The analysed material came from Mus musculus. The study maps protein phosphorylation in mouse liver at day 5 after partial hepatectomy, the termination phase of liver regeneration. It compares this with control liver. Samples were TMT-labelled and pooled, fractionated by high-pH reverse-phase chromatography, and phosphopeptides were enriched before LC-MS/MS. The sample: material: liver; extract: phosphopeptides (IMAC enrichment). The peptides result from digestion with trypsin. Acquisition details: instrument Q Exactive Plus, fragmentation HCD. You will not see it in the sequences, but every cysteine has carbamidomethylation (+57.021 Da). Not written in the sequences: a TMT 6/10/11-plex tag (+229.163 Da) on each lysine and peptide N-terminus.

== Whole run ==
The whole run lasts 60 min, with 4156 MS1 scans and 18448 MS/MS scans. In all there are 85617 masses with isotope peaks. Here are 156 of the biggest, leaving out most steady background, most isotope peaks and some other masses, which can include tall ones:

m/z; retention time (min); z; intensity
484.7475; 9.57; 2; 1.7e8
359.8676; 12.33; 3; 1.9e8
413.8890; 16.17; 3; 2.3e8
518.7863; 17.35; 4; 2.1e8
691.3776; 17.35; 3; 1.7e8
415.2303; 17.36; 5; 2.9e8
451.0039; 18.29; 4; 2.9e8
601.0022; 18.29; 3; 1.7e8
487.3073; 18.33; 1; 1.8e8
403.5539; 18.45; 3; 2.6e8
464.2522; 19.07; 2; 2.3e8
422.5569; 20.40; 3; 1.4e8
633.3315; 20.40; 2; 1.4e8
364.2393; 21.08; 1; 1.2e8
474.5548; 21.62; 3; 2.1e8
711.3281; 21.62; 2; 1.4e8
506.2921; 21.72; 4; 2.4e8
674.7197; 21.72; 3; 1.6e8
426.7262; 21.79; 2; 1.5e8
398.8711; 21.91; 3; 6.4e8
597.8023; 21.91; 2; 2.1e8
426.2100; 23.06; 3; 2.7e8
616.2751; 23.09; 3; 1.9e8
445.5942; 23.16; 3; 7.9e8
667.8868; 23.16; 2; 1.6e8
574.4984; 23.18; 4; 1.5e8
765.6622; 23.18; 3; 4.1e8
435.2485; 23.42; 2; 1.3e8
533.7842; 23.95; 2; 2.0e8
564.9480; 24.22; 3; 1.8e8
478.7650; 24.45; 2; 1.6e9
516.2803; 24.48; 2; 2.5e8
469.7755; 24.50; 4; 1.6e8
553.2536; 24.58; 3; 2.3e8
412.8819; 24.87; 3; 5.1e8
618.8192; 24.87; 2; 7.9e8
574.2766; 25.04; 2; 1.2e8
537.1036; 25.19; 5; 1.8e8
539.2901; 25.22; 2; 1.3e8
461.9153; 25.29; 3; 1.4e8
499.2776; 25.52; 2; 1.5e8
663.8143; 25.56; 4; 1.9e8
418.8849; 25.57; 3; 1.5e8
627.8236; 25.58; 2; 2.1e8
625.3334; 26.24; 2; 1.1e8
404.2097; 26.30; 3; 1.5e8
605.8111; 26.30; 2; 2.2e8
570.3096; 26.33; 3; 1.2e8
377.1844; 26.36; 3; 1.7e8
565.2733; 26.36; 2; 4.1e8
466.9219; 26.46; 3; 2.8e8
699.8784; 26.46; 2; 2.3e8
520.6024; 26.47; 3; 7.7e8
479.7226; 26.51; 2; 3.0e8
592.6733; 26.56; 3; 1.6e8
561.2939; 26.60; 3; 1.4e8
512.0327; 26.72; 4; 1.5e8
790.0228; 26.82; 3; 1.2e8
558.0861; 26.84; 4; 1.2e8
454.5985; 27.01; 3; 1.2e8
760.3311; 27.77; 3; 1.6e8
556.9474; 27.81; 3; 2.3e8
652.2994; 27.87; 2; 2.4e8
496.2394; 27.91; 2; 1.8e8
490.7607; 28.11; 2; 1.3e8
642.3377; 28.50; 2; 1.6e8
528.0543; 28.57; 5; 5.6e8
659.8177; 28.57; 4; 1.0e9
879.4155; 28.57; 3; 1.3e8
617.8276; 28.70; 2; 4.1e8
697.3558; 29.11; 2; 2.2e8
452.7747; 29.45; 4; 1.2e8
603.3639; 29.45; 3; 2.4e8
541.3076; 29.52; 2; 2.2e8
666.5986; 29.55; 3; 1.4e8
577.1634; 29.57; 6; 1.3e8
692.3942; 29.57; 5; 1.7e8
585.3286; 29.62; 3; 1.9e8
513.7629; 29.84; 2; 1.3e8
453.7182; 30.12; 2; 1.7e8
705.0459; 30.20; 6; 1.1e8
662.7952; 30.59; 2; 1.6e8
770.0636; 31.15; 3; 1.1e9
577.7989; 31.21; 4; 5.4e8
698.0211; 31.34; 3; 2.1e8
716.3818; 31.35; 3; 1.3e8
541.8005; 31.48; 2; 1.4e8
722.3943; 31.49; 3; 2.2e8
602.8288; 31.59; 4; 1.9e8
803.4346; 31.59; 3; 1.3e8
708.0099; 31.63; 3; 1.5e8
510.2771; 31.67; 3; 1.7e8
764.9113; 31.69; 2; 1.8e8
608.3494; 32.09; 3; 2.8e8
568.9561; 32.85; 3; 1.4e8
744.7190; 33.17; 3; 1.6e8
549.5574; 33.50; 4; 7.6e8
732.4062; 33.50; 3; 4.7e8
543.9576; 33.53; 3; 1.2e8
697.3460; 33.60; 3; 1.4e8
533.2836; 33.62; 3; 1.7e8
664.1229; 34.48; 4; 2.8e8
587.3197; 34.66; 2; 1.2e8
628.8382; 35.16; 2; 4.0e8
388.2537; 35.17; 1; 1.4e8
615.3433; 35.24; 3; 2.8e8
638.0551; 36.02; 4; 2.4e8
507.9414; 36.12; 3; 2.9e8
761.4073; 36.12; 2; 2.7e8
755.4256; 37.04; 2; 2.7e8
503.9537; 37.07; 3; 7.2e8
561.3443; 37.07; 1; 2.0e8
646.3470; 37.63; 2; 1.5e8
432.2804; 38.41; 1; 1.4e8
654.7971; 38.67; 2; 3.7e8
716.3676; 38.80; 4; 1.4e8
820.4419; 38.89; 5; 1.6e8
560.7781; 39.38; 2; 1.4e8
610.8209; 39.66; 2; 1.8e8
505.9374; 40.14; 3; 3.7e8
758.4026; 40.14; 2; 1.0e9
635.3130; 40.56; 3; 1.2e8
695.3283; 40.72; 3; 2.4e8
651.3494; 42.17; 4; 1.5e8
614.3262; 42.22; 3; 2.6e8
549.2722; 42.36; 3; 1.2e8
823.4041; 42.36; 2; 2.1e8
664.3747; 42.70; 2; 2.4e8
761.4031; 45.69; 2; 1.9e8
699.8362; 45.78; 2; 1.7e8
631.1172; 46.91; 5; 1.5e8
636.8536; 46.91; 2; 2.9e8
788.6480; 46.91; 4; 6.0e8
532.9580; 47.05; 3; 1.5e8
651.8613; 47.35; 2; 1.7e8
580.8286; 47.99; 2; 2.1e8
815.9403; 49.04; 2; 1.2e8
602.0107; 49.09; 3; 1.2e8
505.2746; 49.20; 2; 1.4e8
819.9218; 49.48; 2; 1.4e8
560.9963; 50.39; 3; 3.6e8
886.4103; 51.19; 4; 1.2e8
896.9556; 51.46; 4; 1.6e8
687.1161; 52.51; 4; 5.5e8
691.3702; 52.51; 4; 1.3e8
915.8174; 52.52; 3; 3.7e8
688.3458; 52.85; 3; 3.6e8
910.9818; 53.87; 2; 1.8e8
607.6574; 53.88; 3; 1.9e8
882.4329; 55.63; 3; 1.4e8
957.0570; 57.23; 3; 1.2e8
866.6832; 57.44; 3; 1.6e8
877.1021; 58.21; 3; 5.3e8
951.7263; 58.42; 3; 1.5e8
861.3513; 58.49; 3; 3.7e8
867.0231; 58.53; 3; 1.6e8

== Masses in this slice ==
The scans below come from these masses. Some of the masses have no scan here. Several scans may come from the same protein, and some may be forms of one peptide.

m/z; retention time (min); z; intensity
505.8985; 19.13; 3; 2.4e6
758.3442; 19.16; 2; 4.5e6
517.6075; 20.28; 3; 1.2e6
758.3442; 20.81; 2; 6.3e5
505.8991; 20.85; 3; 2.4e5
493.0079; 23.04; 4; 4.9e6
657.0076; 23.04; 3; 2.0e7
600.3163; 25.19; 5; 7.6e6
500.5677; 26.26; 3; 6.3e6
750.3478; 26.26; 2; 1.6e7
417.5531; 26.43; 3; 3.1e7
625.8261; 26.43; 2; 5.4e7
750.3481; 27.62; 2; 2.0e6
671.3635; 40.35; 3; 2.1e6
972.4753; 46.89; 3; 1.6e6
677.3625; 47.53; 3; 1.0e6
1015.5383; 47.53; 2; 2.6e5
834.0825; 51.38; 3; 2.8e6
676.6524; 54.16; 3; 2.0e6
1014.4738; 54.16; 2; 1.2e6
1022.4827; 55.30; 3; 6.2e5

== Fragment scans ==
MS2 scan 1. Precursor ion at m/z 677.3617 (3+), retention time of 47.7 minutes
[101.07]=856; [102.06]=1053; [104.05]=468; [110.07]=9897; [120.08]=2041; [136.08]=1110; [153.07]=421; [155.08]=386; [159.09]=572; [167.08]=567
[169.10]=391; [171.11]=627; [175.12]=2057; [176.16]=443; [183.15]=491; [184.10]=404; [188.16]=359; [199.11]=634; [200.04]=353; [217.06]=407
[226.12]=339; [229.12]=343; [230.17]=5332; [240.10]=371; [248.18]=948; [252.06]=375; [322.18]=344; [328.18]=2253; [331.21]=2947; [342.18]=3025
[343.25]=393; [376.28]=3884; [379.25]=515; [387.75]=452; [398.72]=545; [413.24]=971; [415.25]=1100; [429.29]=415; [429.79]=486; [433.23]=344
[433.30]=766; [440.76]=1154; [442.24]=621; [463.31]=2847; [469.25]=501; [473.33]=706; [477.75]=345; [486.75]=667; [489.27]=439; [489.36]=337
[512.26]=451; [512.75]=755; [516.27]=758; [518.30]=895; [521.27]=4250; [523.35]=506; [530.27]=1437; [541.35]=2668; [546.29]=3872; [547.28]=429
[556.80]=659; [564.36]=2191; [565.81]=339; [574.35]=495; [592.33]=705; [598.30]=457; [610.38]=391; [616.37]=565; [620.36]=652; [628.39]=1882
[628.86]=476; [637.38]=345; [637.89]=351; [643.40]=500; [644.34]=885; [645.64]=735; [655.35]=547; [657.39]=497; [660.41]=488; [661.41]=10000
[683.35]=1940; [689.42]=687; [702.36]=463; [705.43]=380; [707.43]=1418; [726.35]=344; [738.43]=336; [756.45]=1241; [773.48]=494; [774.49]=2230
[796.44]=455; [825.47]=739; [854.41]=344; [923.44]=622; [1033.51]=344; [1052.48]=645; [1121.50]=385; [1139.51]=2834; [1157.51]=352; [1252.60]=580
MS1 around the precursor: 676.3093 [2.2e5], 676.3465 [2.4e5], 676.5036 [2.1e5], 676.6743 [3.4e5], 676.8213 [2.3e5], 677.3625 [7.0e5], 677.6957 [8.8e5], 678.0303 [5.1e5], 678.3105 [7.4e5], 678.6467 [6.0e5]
Potential peptides:
1. TPLSQS(ph)M(ox)SVLPTSK, 99%
Peaks accounted for:
  376.28 y1 +K
  463.31 y2 +S
  564.36 y3 +T
  661.41 y4 +P
  331.21 y4(2+)
  774.49 y5 +L
  387.75 y5(2+)
  541.35 b3 +TPL
  628.39 b4 +S
  756.45 b5 +Q
  923.44 b6 +S(ph)
  1157.51 b8 +M(ox)S
  643.40 y4-H2O
  523.35 b3-H2O
  738.43 b5-H2O
  825.47 b6-H3PO4
  1052.48 b7-H2O
  1139.51 b8-H2O
  101.07 Imm-Q
  104.05 Imm-M
  230.17 whole tag

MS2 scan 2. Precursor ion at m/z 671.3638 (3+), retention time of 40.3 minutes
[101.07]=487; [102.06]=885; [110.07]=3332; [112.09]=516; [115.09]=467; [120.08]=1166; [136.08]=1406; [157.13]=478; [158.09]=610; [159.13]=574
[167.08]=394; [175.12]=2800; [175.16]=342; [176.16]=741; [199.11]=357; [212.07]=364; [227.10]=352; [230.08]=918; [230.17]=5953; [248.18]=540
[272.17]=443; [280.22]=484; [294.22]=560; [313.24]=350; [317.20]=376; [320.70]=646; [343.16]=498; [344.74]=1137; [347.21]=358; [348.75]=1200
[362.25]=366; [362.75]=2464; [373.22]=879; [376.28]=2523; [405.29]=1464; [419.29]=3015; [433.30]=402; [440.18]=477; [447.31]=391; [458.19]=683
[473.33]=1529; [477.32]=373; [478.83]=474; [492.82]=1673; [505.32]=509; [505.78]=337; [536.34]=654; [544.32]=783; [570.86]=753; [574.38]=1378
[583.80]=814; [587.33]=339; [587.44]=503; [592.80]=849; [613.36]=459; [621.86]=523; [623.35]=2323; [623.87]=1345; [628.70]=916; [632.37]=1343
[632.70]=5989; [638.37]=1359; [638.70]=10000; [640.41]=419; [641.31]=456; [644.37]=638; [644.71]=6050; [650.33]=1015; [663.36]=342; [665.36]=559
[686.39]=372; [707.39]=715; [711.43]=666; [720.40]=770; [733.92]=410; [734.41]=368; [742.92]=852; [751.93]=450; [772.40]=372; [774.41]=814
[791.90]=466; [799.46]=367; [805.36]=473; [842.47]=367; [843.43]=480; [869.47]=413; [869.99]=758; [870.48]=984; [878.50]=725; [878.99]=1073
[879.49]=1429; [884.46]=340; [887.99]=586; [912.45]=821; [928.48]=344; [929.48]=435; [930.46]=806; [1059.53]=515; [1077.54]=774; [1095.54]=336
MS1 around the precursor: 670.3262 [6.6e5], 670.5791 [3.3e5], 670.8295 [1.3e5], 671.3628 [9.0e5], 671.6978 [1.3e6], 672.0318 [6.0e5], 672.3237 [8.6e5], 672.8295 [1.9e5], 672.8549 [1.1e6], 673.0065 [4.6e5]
Potential peptides:
1. KHLFSS(ph)TENLAAR, 95%
Peaks accounted for:
  175.12 y1 +R
  317.20 y3 +AA
  544.32 y5 +NL
  774.41 y7 +TE
  587.44 b1 +K
  294.22 b1(2+)
  362.75 b2(2+) +H
  419.29 b3(2+) +L
  492.82 b4(2+) +F
  536.34 b5(2+) +S
  791.90 b9(2+)
  158.09 y1-NH3
  843.43 y8-H3PO4
  930.46 y9-H3PO4
  1077.54 y10-H3PO4
  570.86 b6-H3PO4(2+)
  742.92 b9-H3PO4(2+)
  799.46 b10-H3PO4(2+)
  870.48 b12-H3PO4(2+)
  638.70 p-H3PO4(3+)
  665.36 p-H2O(3+)
  102.06 Imm-E
  110.07 Imm-H
  112.09 Imm-R-NH3
  120.08 Imm-F
  230.17 whole tag

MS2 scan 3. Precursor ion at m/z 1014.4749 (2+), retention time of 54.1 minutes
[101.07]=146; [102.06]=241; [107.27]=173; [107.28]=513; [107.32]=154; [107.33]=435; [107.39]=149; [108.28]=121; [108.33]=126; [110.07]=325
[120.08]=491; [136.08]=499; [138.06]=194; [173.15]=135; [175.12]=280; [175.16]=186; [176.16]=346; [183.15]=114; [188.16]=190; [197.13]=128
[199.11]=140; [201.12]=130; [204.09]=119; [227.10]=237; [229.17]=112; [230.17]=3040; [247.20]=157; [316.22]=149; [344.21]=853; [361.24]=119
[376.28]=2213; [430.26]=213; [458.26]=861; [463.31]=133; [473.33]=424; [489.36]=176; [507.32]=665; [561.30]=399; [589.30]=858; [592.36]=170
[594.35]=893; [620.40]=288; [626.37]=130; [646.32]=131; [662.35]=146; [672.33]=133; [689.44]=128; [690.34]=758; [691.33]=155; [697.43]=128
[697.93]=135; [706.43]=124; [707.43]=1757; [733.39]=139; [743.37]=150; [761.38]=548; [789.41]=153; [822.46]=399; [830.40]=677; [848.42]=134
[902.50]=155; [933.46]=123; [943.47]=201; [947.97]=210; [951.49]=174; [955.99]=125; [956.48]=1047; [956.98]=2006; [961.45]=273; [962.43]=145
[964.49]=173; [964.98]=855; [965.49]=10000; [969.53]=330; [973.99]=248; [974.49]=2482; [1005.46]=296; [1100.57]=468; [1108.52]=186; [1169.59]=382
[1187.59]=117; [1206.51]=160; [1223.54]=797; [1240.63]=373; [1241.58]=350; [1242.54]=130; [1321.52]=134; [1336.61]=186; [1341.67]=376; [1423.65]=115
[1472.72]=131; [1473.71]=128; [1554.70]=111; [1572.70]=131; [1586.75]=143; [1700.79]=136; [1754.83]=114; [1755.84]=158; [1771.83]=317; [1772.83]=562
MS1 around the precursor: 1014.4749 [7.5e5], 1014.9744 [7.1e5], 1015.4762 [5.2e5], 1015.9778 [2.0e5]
Potential peptides:
1. NNMTAS(ph)MFDLSMK, 99%
Peaks accounted for:
  376.28 y1 +K
  507.32 y2 +M
  594.35 y3 +S
  707.43 y4 +L
  822.46 y5 +D
  969.53 y6 +F
  1100.57 y7 +M
  344.21 b1 +N
  458.26 b2 +N
  589.30 b3 +M
  690.34 b4 +T
  761.38 b5 +A
  1321.52 b9
  1169.59 y8-H3PO4
  1240.63 y9-H3PO4
  1341.67 y10-H3PO4
  1472.72 y11-H3PO4
  1586.75 y12-H3PO4
  672.33 b4-H2O
  743.37 b5-H2O
  830.40 b6-H3PO4
  961.45 b7-H3PO4
  1108.52 b8-H3PO4
  1223.54 b9-H3PO4
  1336.61 b10-H3PO4
  1423.65 b11-H3PO4
  1554.70 b12-H3PO4
  316.22 a1
  430.26 a2
  561.30 a3
  662.35 a4
  733.39 a5
  965.49 p-H3PO4(2+)
  1005.46 p-H2O(2+)
  201.12 int(LS)
  120.08 Imm-F
  230.17 whole tag

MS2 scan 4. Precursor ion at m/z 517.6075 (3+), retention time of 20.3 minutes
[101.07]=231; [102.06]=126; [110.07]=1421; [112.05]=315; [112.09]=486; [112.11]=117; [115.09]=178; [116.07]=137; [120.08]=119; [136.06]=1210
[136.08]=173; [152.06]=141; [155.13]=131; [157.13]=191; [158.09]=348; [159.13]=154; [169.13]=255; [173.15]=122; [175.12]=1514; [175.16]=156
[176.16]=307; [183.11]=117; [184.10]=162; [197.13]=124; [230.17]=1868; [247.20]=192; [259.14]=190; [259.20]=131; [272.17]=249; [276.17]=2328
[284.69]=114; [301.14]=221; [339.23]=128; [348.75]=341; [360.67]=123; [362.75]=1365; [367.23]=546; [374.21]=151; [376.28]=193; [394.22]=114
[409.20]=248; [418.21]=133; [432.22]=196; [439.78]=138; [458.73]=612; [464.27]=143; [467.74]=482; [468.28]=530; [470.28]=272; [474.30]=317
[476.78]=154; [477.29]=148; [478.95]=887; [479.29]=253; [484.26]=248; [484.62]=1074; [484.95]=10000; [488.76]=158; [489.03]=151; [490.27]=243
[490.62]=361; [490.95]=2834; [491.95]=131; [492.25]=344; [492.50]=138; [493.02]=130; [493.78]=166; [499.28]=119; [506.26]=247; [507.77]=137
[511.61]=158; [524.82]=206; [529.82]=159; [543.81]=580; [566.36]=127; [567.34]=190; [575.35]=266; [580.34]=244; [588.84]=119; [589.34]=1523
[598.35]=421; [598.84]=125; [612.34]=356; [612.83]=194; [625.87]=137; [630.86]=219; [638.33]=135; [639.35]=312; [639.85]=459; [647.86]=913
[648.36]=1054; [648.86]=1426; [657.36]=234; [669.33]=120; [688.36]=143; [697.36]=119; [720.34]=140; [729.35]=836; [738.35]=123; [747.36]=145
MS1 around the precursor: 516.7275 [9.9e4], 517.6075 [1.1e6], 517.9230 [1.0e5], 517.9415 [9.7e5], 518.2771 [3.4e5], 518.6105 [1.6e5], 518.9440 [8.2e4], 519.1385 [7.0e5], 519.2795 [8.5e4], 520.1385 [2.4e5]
Potential peptides:
1. HKPGS(ph)TETR, 98%
Peaks accounted for:
  175.12 y1 +R
  276.17 y2 +T
  506.26 y4 +TE
  367.23 b1 +H
  362.75 b2(2+) +K
  439.78 b4(2+) +PG
  638.33 b7(2+) +S(ph)TE
  158.09 y1-NH3
  259.14 y2-NH3
  729.35 y7-H3PO4
  543.81 y8-H3PO4(2+)
  524.82 b6-H3PO4(2+)
  589.34 b7-H3PO4(2+)
  339.23 a1
  484.95 p-H3PO4(3+)
  511.61 p-H2O(3+)
  102.06 Imm-E
  110.07 Imm-H
  112.09 Imm-R-NH3
  230.17 whole tag

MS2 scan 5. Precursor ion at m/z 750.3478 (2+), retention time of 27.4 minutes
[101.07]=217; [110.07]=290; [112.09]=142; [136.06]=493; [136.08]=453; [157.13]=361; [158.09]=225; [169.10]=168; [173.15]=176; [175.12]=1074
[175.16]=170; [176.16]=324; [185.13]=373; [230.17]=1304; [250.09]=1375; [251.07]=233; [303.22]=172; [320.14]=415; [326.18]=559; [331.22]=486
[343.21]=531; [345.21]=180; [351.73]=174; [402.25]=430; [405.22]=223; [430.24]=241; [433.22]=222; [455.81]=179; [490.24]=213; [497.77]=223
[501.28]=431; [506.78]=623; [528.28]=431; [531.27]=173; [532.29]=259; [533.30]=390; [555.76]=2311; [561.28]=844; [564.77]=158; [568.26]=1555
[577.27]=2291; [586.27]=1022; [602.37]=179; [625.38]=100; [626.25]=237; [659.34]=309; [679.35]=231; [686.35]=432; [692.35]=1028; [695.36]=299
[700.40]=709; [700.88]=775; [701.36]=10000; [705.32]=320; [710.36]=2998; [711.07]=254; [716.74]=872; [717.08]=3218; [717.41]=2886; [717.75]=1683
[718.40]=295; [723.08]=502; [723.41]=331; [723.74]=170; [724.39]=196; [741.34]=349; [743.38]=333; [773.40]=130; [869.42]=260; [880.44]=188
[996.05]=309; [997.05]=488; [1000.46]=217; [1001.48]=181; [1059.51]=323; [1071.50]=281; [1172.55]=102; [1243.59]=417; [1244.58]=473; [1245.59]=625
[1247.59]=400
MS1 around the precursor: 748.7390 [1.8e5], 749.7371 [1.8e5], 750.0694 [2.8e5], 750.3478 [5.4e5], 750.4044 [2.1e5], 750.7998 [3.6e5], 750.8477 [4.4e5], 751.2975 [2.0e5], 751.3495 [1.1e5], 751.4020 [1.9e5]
Potential peptides:
1. TAMGS(ph)NQASPAR, 99%
Peaks accounted for:
  175.12 y1 +R
  343.21 y3 +PA
  430.24 y4 +S
  501.28 y5 +A
  743.38 y7 +NQ
  331.22 b1 +T
  402.25 b2 +A
  533.30 b3 +M
  158.09 y1-NH3
  326.18 y3-NH3
  869.42 y9-H3PO4
  1000.46 y10-H3PO4
  1071.50 y11-H3PO4
  659.34 b5-H3PO4
  1059.51 b9-H3PO4
  303.22 a1
  701.36 p-H3PO4(2+)
  741.34 p-H2O(2+)
  101.07 Imm-Q
  112.09 Imm-R-NH3
  230.17 whole tag

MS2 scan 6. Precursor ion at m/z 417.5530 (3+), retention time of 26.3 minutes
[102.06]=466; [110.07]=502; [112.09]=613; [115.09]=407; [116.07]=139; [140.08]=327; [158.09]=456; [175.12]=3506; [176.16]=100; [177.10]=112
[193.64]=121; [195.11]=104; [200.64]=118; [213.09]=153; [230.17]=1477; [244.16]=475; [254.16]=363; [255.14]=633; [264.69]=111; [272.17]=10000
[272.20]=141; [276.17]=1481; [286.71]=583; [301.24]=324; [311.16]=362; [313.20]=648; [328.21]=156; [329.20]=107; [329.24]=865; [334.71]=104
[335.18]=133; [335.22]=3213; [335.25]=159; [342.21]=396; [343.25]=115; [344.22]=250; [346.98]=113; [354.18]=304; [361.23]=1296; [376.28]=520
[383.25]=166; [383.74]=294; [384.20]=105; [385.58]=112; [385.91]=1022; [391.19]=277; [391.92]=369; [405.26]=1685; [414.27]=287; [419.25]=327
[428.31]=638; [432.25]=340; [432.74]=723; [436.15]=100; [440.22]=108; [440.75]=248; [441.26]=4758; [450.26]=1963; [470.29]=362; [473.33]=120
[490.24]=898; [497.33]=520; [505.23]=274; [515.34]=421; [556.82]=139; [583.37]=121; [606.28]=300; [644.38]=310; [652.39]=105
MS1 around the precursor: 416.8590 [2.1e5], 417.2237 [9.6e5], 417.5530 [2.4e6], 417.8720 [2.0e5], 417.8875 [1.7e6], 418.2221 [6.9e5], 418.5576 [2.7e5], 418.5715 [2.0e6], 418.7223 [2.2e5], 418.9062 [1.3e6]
Potential peptides:
1. RTLS(ph)PDPR, 99%
Peaks accounted for:
  175.12 y1 +R
  272.17 y2 +P
  193.64 b1(2+) +R
  244.16 b2(2+) +T
  384.20 b4(2+) +LS(ph)
  490.24 b6(2+) +PD
  158.09 y1-NH3
  254.16 y2-H2O
  255.14 y2-NH3
  470.29 b2-NH3
  583.37 b3-NH3
  335.22 b4-H3PO4(2+)
  383.74 b5-H3PO4(2+)
  441.26 b6-H3PO4(2+)
  213.09 int(PD)
  112.09 Imm-R-NH3
  230.17 whole tag

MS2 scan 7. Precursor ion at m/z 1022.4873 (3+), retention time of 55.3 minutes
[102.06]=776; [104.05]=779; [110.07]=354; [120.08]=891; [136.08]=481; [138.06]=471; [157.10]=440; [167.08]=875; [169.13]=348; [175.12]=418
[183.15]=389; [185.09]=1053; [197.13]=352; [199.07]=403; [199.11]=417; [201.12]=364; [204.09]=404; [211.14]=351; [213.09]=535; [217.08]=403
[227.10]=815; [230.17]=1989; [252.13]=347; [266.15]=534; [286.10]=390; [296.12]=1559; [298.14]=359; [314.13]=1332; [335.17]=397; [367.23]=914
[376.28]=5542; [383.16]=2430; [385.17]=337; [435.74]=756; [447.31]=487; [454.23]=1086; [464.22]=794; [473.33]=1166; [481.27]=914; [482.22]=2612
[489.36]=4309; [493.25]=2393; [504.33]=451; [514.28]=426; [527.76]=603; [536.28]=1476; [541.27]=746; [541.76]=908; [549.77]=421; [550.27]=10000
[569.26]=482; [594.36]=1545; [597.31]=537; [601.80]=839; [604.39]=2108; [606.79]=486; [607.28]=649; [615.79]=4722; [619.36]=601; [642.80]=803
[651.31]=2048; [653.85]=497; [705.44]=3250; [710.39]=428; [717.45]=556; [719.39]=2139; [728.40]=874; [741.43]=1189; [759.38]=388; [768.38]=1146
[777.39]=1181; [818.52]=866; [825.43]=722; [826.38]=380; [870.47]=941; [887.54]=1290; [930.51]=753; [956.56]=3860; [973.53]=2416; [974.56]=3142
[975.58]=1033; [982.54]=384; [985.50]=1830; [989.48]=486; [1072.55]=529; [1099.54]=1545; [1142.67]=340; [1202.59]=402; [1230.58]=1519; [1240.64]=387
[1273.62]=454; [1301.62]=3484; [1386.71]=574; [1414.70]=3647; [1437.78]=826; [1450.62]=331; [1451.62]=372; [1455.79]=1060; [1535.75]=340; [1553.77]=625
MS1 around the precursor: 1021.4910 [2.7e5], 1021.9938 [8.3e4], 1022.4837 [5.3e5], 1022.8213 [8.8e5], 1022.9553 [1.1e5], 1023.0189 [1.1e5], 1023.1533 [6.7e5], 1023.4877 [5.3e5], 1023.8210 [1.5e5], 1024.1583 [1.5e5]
Potential peptides:
1. HNLFEDNMALPSES(ph)VSS(ph)LTDLK, 65%
2. HNLFEDNMALPS(ph)ESVSS(ph)LTDLK, 25%
The fragments leave the site open.
Peaks accounted for (best match):
  376.28 y1 +K
  489.36 y2 +L
  604.39 y3 +D
  705.44 y4 +T
  818.52 y5 +L
  1072.55 y7 +SS(ph)
  826.38 y12(2+)
  367.23 b1 +H
  481.27 b2 +N
  594.36 b3 +L
  741.43 b4 +F
  870.47 b5 +E
  435.74 b5(2+)
  985.50 b6 +D
  493.25 b6(2+)
  1099.54 b7 +N
  550.27 b7(2+)
  1230.58 b8 +M
  615.79 b8(2+)
  1301.62 b9 +A
  651.31 b9(2+)
  1414.70 b10 +L
  887.54 y6-H3PO4
  1240.64 y9-H3PO4
  1553.77 y12-H3PO4
  777.39 y12-H3PO4(2+)
  541.27 b7-H2O(2+)
  541.76 b7-NH3(2+)
  606.79 b8-H2O(2+)
  607.28 b8-NH3(2+)
  642.80 b9-NH3(2+)
  1202.59 a8
  1273.62 a9
  1386.71 a10
  157.10 int(PS-CO)
  167.08 int(PS-H2O)
  183.15 int(LP-CO)
  185.09 int(PS)
  199.07 int(SE-H2O)
  211.14 int(LP)
  217.08 int(SE)
  296.12 int(PSE-H2O)
  314.13 int(PSE)
  102.06 Imm-E
  104.05 Imm-M
  110.07 Imm-H
  120.08 Imm-F
  230.17 whole tag

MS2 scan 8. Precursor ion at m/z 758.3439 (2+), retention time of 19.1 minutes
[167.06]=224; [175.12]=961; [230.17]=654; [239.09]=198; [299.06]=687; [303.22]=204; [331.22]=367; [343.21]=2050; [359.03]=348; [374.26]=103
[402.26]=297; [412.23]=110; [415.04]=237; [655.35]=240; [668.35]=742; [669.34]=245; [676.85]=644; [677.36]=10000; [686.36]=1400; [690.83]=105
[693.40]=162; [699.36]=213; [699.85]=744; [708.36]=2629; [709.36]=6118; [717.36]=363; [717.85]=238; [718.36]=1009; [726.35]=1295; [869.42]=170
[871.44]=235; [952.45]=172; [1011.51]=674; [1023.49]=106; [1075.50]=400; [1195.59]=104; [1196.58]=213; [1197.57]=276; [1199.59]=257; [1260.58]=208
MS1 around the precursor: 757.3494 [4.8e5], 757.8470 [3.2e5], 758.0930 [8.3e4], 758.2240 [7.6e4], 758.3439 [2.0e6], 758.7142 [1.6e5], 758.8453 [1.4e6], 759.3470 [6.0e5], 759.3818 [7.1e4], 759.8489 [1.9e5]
Against scan 5, this peptide measures about 15.99 Da heavier. Shared peaks include scan 5's b1, b2, y1 and y3.
Potential peptides:
1. TAM(ox)GSNQAS(ph)PAR, 95%
Peaks accounted for:
  175.12 y1 +R
  343.21 y3 +PA
  331.22 b1 +T
  402.26 b2 +A
  412.23 y4-H3PO4
  869.42 y9-H3PO4
  871.44 b7-CH4SO
  1075.50 b9-H3PO4
  303.22 a1
  374.26 a2
  709.36 p-H3PO4(2+)
  726.35 p-CH4SO(2+)
  230.17 whole tag

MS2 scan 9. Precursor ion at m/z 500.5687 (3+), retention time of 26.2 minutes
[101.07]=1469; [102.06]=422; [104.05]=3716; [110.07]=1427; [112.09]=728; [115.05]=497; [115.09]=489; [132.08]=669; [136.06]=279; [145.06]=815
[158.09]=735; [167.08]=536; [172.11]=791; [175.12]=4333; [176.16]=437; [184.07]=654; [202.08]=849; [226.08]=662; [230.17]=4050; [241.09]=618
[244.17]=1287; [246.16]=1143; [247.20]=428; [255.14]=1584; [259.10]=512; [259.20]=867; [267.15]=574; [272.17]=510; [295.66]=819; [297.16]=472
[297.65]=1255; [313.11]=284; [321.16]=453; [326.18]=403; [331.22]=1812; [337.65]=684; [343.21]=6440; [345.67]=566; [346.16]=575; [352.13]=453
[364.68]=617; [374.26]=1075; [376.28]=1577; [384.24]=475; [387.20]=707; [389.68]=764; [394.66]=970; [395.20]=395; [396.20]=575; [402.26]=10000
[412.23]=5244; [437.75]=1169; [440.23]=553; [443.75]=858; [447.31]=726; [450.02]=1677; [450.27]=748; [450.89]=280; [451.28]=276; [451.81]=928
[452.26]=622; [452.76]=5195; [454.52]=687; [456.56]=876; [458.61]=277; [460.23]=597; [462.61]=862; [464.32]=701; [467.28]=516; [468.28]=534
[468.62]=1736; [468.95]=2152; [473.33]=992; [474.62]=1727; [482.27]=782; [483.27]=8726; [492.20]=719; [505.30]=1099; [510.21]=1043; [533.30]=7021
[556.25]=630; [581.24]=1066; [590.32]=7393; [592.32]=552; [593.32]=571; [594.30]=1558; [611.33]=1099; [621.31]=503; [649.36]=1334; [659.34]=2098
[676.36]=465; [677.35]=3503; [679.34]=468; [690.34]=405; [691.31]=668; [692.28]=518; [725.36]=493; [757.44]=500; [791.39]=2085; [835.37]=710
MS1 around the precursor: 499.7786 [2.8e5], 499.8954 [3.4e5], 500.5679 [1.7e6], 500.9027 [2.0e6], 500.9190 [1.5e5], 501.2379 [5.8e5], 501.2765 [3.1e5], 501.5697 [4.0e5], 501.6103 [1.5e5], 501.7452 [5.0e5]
The same neutral mass as scan 5, in a different charge state. A modification may sit on another residue here, which would move the fragments between the two sites. Recurring here: that scan's b1, b2, b3, y1 and y3.
Potential peptides:
1. TAMGSNQAS(ph)PAR, 99%
Peaks accounted for:
  175.12 y1 +R
  246.16 y2 +A
  343.21 y3 +P
  172.11 y3(2+)
  510.21 y4 +S(ph)
  581.24 y5 +A
  331.22 b1 +T
  402.26 b2 +A
  533.30 b3 +M
  590.32 b4 +G
  677.35 b5 +S
  791.39 b6 +N
  158.09 y1-NH3
  326.18 y3-NH3
  412.23 y4-H3PO4
  492.20 y4-H2O
  483.27 y5-H3PO4
  611.33 y6-H3PO4
  692.28 y6-NH3
  725.36 y7-H3PO4
  384.24 b2-H2O
  659.34 b5-H2O
  374.26 a2
  505.30 a3
  649.36 a5
  145.06 int(GS)
  184.07 int(SN-H2O)
  202.08 int(SN)
  241.09 int(GSN-H2O)
  259.10 int(GSN)
  101.07 Imm-Q
  104.05 Imm-M
  112.09 Imm-R-NH3
  230.17 whole tag

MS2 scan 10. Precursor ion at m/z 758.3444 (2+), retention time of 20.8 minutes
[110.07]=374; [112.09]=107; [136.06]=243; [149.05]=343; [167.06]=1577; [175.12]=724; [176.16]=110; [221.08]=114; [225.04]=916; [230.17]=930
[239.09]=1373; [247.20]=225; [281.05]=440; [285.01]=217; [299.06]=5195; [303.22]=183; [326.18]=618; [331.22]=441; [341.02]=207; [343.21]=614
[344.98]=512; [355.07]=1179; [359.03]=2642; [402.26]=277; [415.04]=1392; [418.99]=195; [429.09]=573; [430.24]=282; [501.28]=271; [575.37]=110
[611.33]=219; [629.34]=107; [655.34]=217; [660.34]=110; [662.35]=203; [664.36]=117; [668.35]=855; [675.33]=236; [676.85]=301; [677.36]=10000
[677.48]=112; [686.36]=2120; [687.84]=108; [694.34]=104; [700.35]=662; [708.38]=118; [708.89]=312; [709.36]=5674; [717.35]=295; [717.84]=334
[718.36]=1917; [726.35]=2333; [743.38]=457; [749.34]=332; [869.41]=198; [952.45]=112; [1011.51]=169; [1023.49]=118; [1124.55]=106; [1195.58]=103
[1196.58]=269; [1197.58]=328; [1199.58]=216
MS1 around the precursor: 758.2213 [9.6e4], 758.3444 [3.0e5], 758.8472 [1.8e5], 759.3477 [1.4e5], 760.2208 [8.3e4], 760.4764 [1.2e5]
Same precursor as scan 8, but 2 min later. A modification may sit on another residue here, which would move the fragments between the two sites. The peaks in common include scan 8's b1, b2, y1 and y3.
Potential peptides:
1. TAM(ox)GS(ph)NQASPAR, 99%
Peaks accounted for:
  175.12 y1 +R
  343.21 y3 +PA
  430.24 y4 +S
  501.28 y5 +A
  629.34 y6 +Q
  743.38 y7 +N
  331.22 b1 +T
  402.26 b2 +A
  326.18 y3-NH3
  611.33 y6-H2O
  726.35 y7-NH3
  869.41 y9-H3PO4
  675.33 b5-H3PO4
  303.22 a1
  709.36 p-H3PO4(2+)
  749.34 p-H2O(2+)
  112.09 Imm-R-NH3
  230.17 whole tag

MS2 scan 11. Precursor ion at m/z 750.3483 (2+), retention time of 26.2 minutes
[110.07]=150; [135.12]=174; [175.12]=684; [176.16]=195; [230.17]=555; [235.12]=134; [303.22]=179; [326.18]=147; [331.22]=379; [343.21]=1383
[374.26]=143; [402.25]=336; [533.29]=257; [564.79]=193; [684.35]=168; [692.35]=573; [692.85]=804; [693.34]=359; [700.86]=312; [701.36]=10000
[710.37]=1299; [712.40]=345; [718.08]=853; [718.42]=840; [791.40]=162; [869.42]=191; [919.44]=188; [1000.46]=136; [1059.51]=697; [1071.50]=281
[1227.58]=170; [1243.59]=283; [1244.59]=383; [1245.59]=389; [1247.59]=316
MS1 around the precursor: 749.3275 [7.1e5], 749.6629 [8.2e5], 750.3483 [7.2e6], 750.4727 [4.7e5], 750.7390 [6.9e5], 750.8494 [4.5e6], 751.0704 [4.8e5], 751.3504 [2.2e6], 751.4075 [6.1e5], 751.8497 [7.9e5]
Same precursor as scan 5. A modification may sit on another residue here, which would move the fragments between the two sites. Recurring here: that scan's b1, b2, b3, y1 and y3.
Potential peptides:
1. TAMGSNQAS(ph)PAR, 99%
Peaks accounted for:
  175.12 y1 +R
  343.21 y3 +PA
  331.22 b1 +T
  402.25 b2 +A
  533.29 b3 +M
  791.40 b6 +GSN
  919.44 b7 +Q
  326.18 y3-NH3
  869.42 y9-H3PO4
  1000.46 y10-H3PO4
  1071.50 y11-H3PO4
  1059.51 b9-H3PO4
  303.22 a1
  374.26 a2
  701.36 p-H3PO4(2+)
  230.17 whole tag

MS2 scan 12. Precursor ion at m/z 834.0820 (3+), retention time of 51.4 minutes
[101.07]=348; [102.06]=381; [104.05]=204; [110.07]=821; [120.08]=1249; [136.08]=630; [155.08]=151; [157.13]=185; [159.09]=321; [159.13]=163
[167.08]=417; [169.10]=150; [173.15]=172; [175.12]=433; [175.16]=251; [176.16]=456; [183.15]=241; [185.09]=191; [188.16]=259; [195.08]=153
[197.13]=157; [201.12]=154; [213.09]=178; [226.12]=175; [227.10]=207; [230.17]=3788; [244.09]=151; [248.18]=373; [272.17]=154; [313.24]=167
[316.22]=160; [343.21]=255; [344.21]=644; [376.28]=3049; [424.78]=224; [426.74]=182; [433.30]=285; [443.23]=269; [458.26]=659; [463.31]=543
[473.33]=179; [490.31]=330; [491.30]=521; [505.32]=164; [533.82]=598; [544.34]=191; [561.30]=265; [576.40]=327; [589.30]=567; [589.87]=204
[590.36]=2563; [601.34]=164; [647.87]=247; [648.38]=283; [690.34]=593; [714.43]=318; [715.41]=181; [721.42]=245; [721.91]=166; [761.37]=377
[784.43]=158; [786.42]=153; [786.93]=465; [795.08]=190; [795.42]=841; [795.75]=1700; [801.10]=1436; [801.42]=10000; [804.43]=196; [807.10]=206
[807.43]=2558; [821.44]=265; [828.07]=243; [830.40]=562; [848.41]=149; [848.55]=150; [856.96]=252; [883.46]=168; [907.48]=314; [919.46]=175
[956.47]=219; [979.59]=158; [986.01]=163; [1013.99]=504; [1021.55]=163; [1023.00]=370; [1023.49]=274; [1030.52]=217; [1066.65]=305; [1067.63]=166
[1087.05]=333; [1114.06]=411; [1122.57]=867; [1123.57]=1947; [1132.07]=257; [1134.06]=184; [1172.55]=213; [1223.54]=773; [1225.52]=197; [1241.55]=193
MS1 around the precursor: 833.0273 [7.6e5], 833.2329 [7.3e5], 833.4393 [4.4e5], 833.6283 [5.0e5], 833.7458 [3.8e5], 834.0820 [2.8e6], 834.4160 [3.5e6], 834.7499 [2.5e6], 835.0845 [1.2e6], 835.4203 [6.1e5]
Against scan 3, the neutral mass is about 472.29 Da heavier. Shared peaks include scan 3's b1, b2, b3, b4, b5 and y1. Shifted by that mass: that scan's y2 to 979.59 (y4 here), y3 to 1066.65 (y5 here).
Potential peptides:
1. NNMTAS(ph)MFDLSMKDK, 99%
Peaks accounted for:
  376.28 y1 +K
  491.30 y2 +D
  848.55 y3 +K
  424.78 y3(2+)
  979.59 y4 +M
  490.31 y4(2+)
  1066.65 y5 +S
  533.82 y5(2+)
  590.36 y6(2+) +L
  647.87 y7(2+) +D
  721.42 y8(2+) +F
  786.93 y9(2+) +M
  956.47 y12(2+) +TAS(ph)
  344.21 b1 +N
  458.26 b2 +N
  589.30 b3 +M
  690.34 b4 +T
  761.37 b5 +A
  821.44 y10-H3PO4(2+)
  856.96 y11-H3PO4(2+)
  907.48 y12-H3PO4(2+)
  830.40 b6-H3PO4
  1223.54 b9-H3PO4
  1013.99 b14-H3PO4(2+)
  316.22 a1
  561.30 a3
  801.42 p-H3PO4(3+)
  828.07 p-H2O(3+)
  201.12 int(LS)
  104.05 Imm-M
  120.08 Imm-F
  230.17 whole tag
  648.38 y7(2+) 13C

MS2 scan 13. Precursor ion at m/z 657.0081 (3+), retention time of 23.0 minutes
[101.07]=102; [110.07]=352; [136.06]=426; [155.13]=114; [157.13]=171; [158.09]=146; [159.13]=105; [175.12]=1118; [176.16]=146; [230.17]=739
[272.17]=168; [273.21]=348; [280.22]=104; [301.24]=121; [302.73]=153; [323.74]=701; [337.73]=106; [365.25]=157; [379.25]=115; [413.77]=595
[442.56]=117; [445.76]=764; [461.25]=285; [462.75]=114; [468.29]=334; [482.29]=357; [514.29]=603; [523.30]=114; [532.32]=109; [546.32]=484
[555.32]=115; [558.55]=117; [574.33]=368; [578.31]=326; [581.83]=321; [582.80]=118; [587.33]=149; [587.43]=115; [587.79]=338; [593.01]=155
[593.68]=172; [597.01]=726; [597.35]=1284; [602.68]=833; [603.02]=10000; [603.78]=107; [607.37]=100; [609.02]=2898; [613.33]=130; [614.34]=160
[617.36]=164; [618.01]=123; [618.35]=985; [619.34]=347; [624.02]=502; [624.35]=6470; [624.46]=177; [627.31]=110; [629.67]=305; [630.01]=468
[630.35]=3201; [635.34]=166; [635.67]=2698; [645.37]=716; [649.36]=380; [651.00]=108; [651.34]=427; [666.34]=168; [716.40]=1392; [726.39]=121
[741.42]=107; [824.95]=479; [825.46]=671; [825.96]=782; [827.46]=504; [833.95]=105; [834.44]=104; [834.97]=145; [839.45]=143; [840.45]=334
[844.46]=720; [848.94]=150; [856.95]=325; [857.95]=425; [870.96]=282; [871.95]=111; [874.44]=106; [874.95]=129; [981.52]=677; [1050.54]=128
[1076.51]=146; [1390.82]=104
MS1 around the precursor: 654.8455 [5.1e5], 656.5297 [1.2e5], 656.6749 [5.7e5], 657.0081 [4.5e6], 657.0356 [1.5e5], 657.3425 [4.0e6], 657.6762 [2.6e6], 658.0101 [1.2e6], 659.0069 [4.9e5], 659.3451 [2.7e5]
Potential peptides:
1. KSM(ox)S(ph)HQAAIASQR, 95%
Peaks accounted for:
  175.12 y1 +R
  461.25 y4 +ASQ
  574.33 y5 +I
  645.37 y6 +A
  716.40 y7 +A
  844.46 y8 +Q
  981.52 y9 +H
  587.43 b1 +K
  337.73 b2(2+) +S
  627.31 b6(2+)
  158.09 y1-NH3
  1050.54 y10-H3PO4
  445.76 b4-H3PO4(2+)
  514.29 b5-H3PO4(2+)
  578.31 b6-H3PO4(2+)
  649.36 b8-H3PO4(2+)
  741.42 b10-H3PO4(2+)
  624.35 p-H3PO4(3+)
  635.67 p-CH4SO(3+)
  651.00 p-H2O(3+)
  101.07 Imm-Q
  110.07 Imm-H
  230.17 whole tag

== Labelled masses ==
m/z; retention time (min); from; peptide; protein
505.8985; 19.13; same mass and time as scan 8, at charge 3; TAM(ox)GSNQAS(ph)PAR; Niban1
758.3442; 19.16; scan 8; TAM(ox)GSNQAS(ph)PAR; Niban1
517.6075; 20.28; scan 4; HKPGS(ph)TETR; Ssb
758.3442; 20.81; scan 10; TAM(ox)GS(ph)NQASPAR; Niban1
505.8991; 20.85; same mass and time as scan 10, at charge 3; TAM(ox)GS(ph)NQASPAR; Niban1
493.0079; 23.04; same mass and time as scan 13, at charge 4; KSM(ox)S(ph)HQAAIASQR; Vps26b
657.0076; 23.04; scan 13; KSM(ox)S(ph)HQAAIASQR; Vps26b
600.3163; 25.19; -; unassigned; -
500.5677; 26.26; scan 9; TAMGSNQAS(ph)PAR; Niban1
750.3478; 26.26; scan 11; TAMGSNQAS(ph)PAR; Niban1
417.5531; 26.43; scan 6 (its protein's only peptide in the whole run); RTLS(ph)PDPR; Parn (rests on one peptide)
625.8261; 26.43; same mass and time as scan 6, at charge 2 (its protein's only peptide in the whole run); RTLS(ph)PDPR; Parn (rests on one peptide)
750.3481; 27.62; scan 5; TAMGS(ph)NQASPAR; Niban1
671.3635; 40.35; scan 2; KHLFSS(ph)TENLAAR; Rab11fip1
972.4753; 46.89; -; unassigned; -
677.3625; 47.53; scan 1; TPLSQS(ph)M(ox)SVLPTSK; Rab11fip1
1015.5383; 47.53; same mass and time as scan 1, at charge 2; TPLSQS(ph)M(ox)SVLPTSK; Rab11fip1
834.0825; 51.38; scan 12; NNMTAS(ph)MFDLSMKDK; Rab11fip1 (or a close relative)
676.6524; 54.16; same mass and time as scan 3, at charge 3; NNMTAS(ph)MFDLSMK; Rab11fip1 (or a close relative)
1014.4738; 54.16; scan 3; NNMTAS(ph)MFDLSMK; Rab11fip1 (or a close relative)
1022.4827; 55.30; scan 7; HNLFEDNMALPSES(ph)VSS(ph)LTDLK (site uncertain); Niban1

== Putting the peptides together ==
- Scans 1, 2, 3 and 12: 4 peptides of Rab11 family-interacting protein 1 (Rab11fip1, Q9D620). These scans cover residues 153-167, 231-244 and 353-365 of its 645 residues. 2 of the peptides could also come from a close relative.
- Scans 5, 7, 8, 9, 10 and 11: 2 peptides of Protein Niban 1 (Niban1, Q3UW53). These scans cover residues 565-598 of its 926 residues.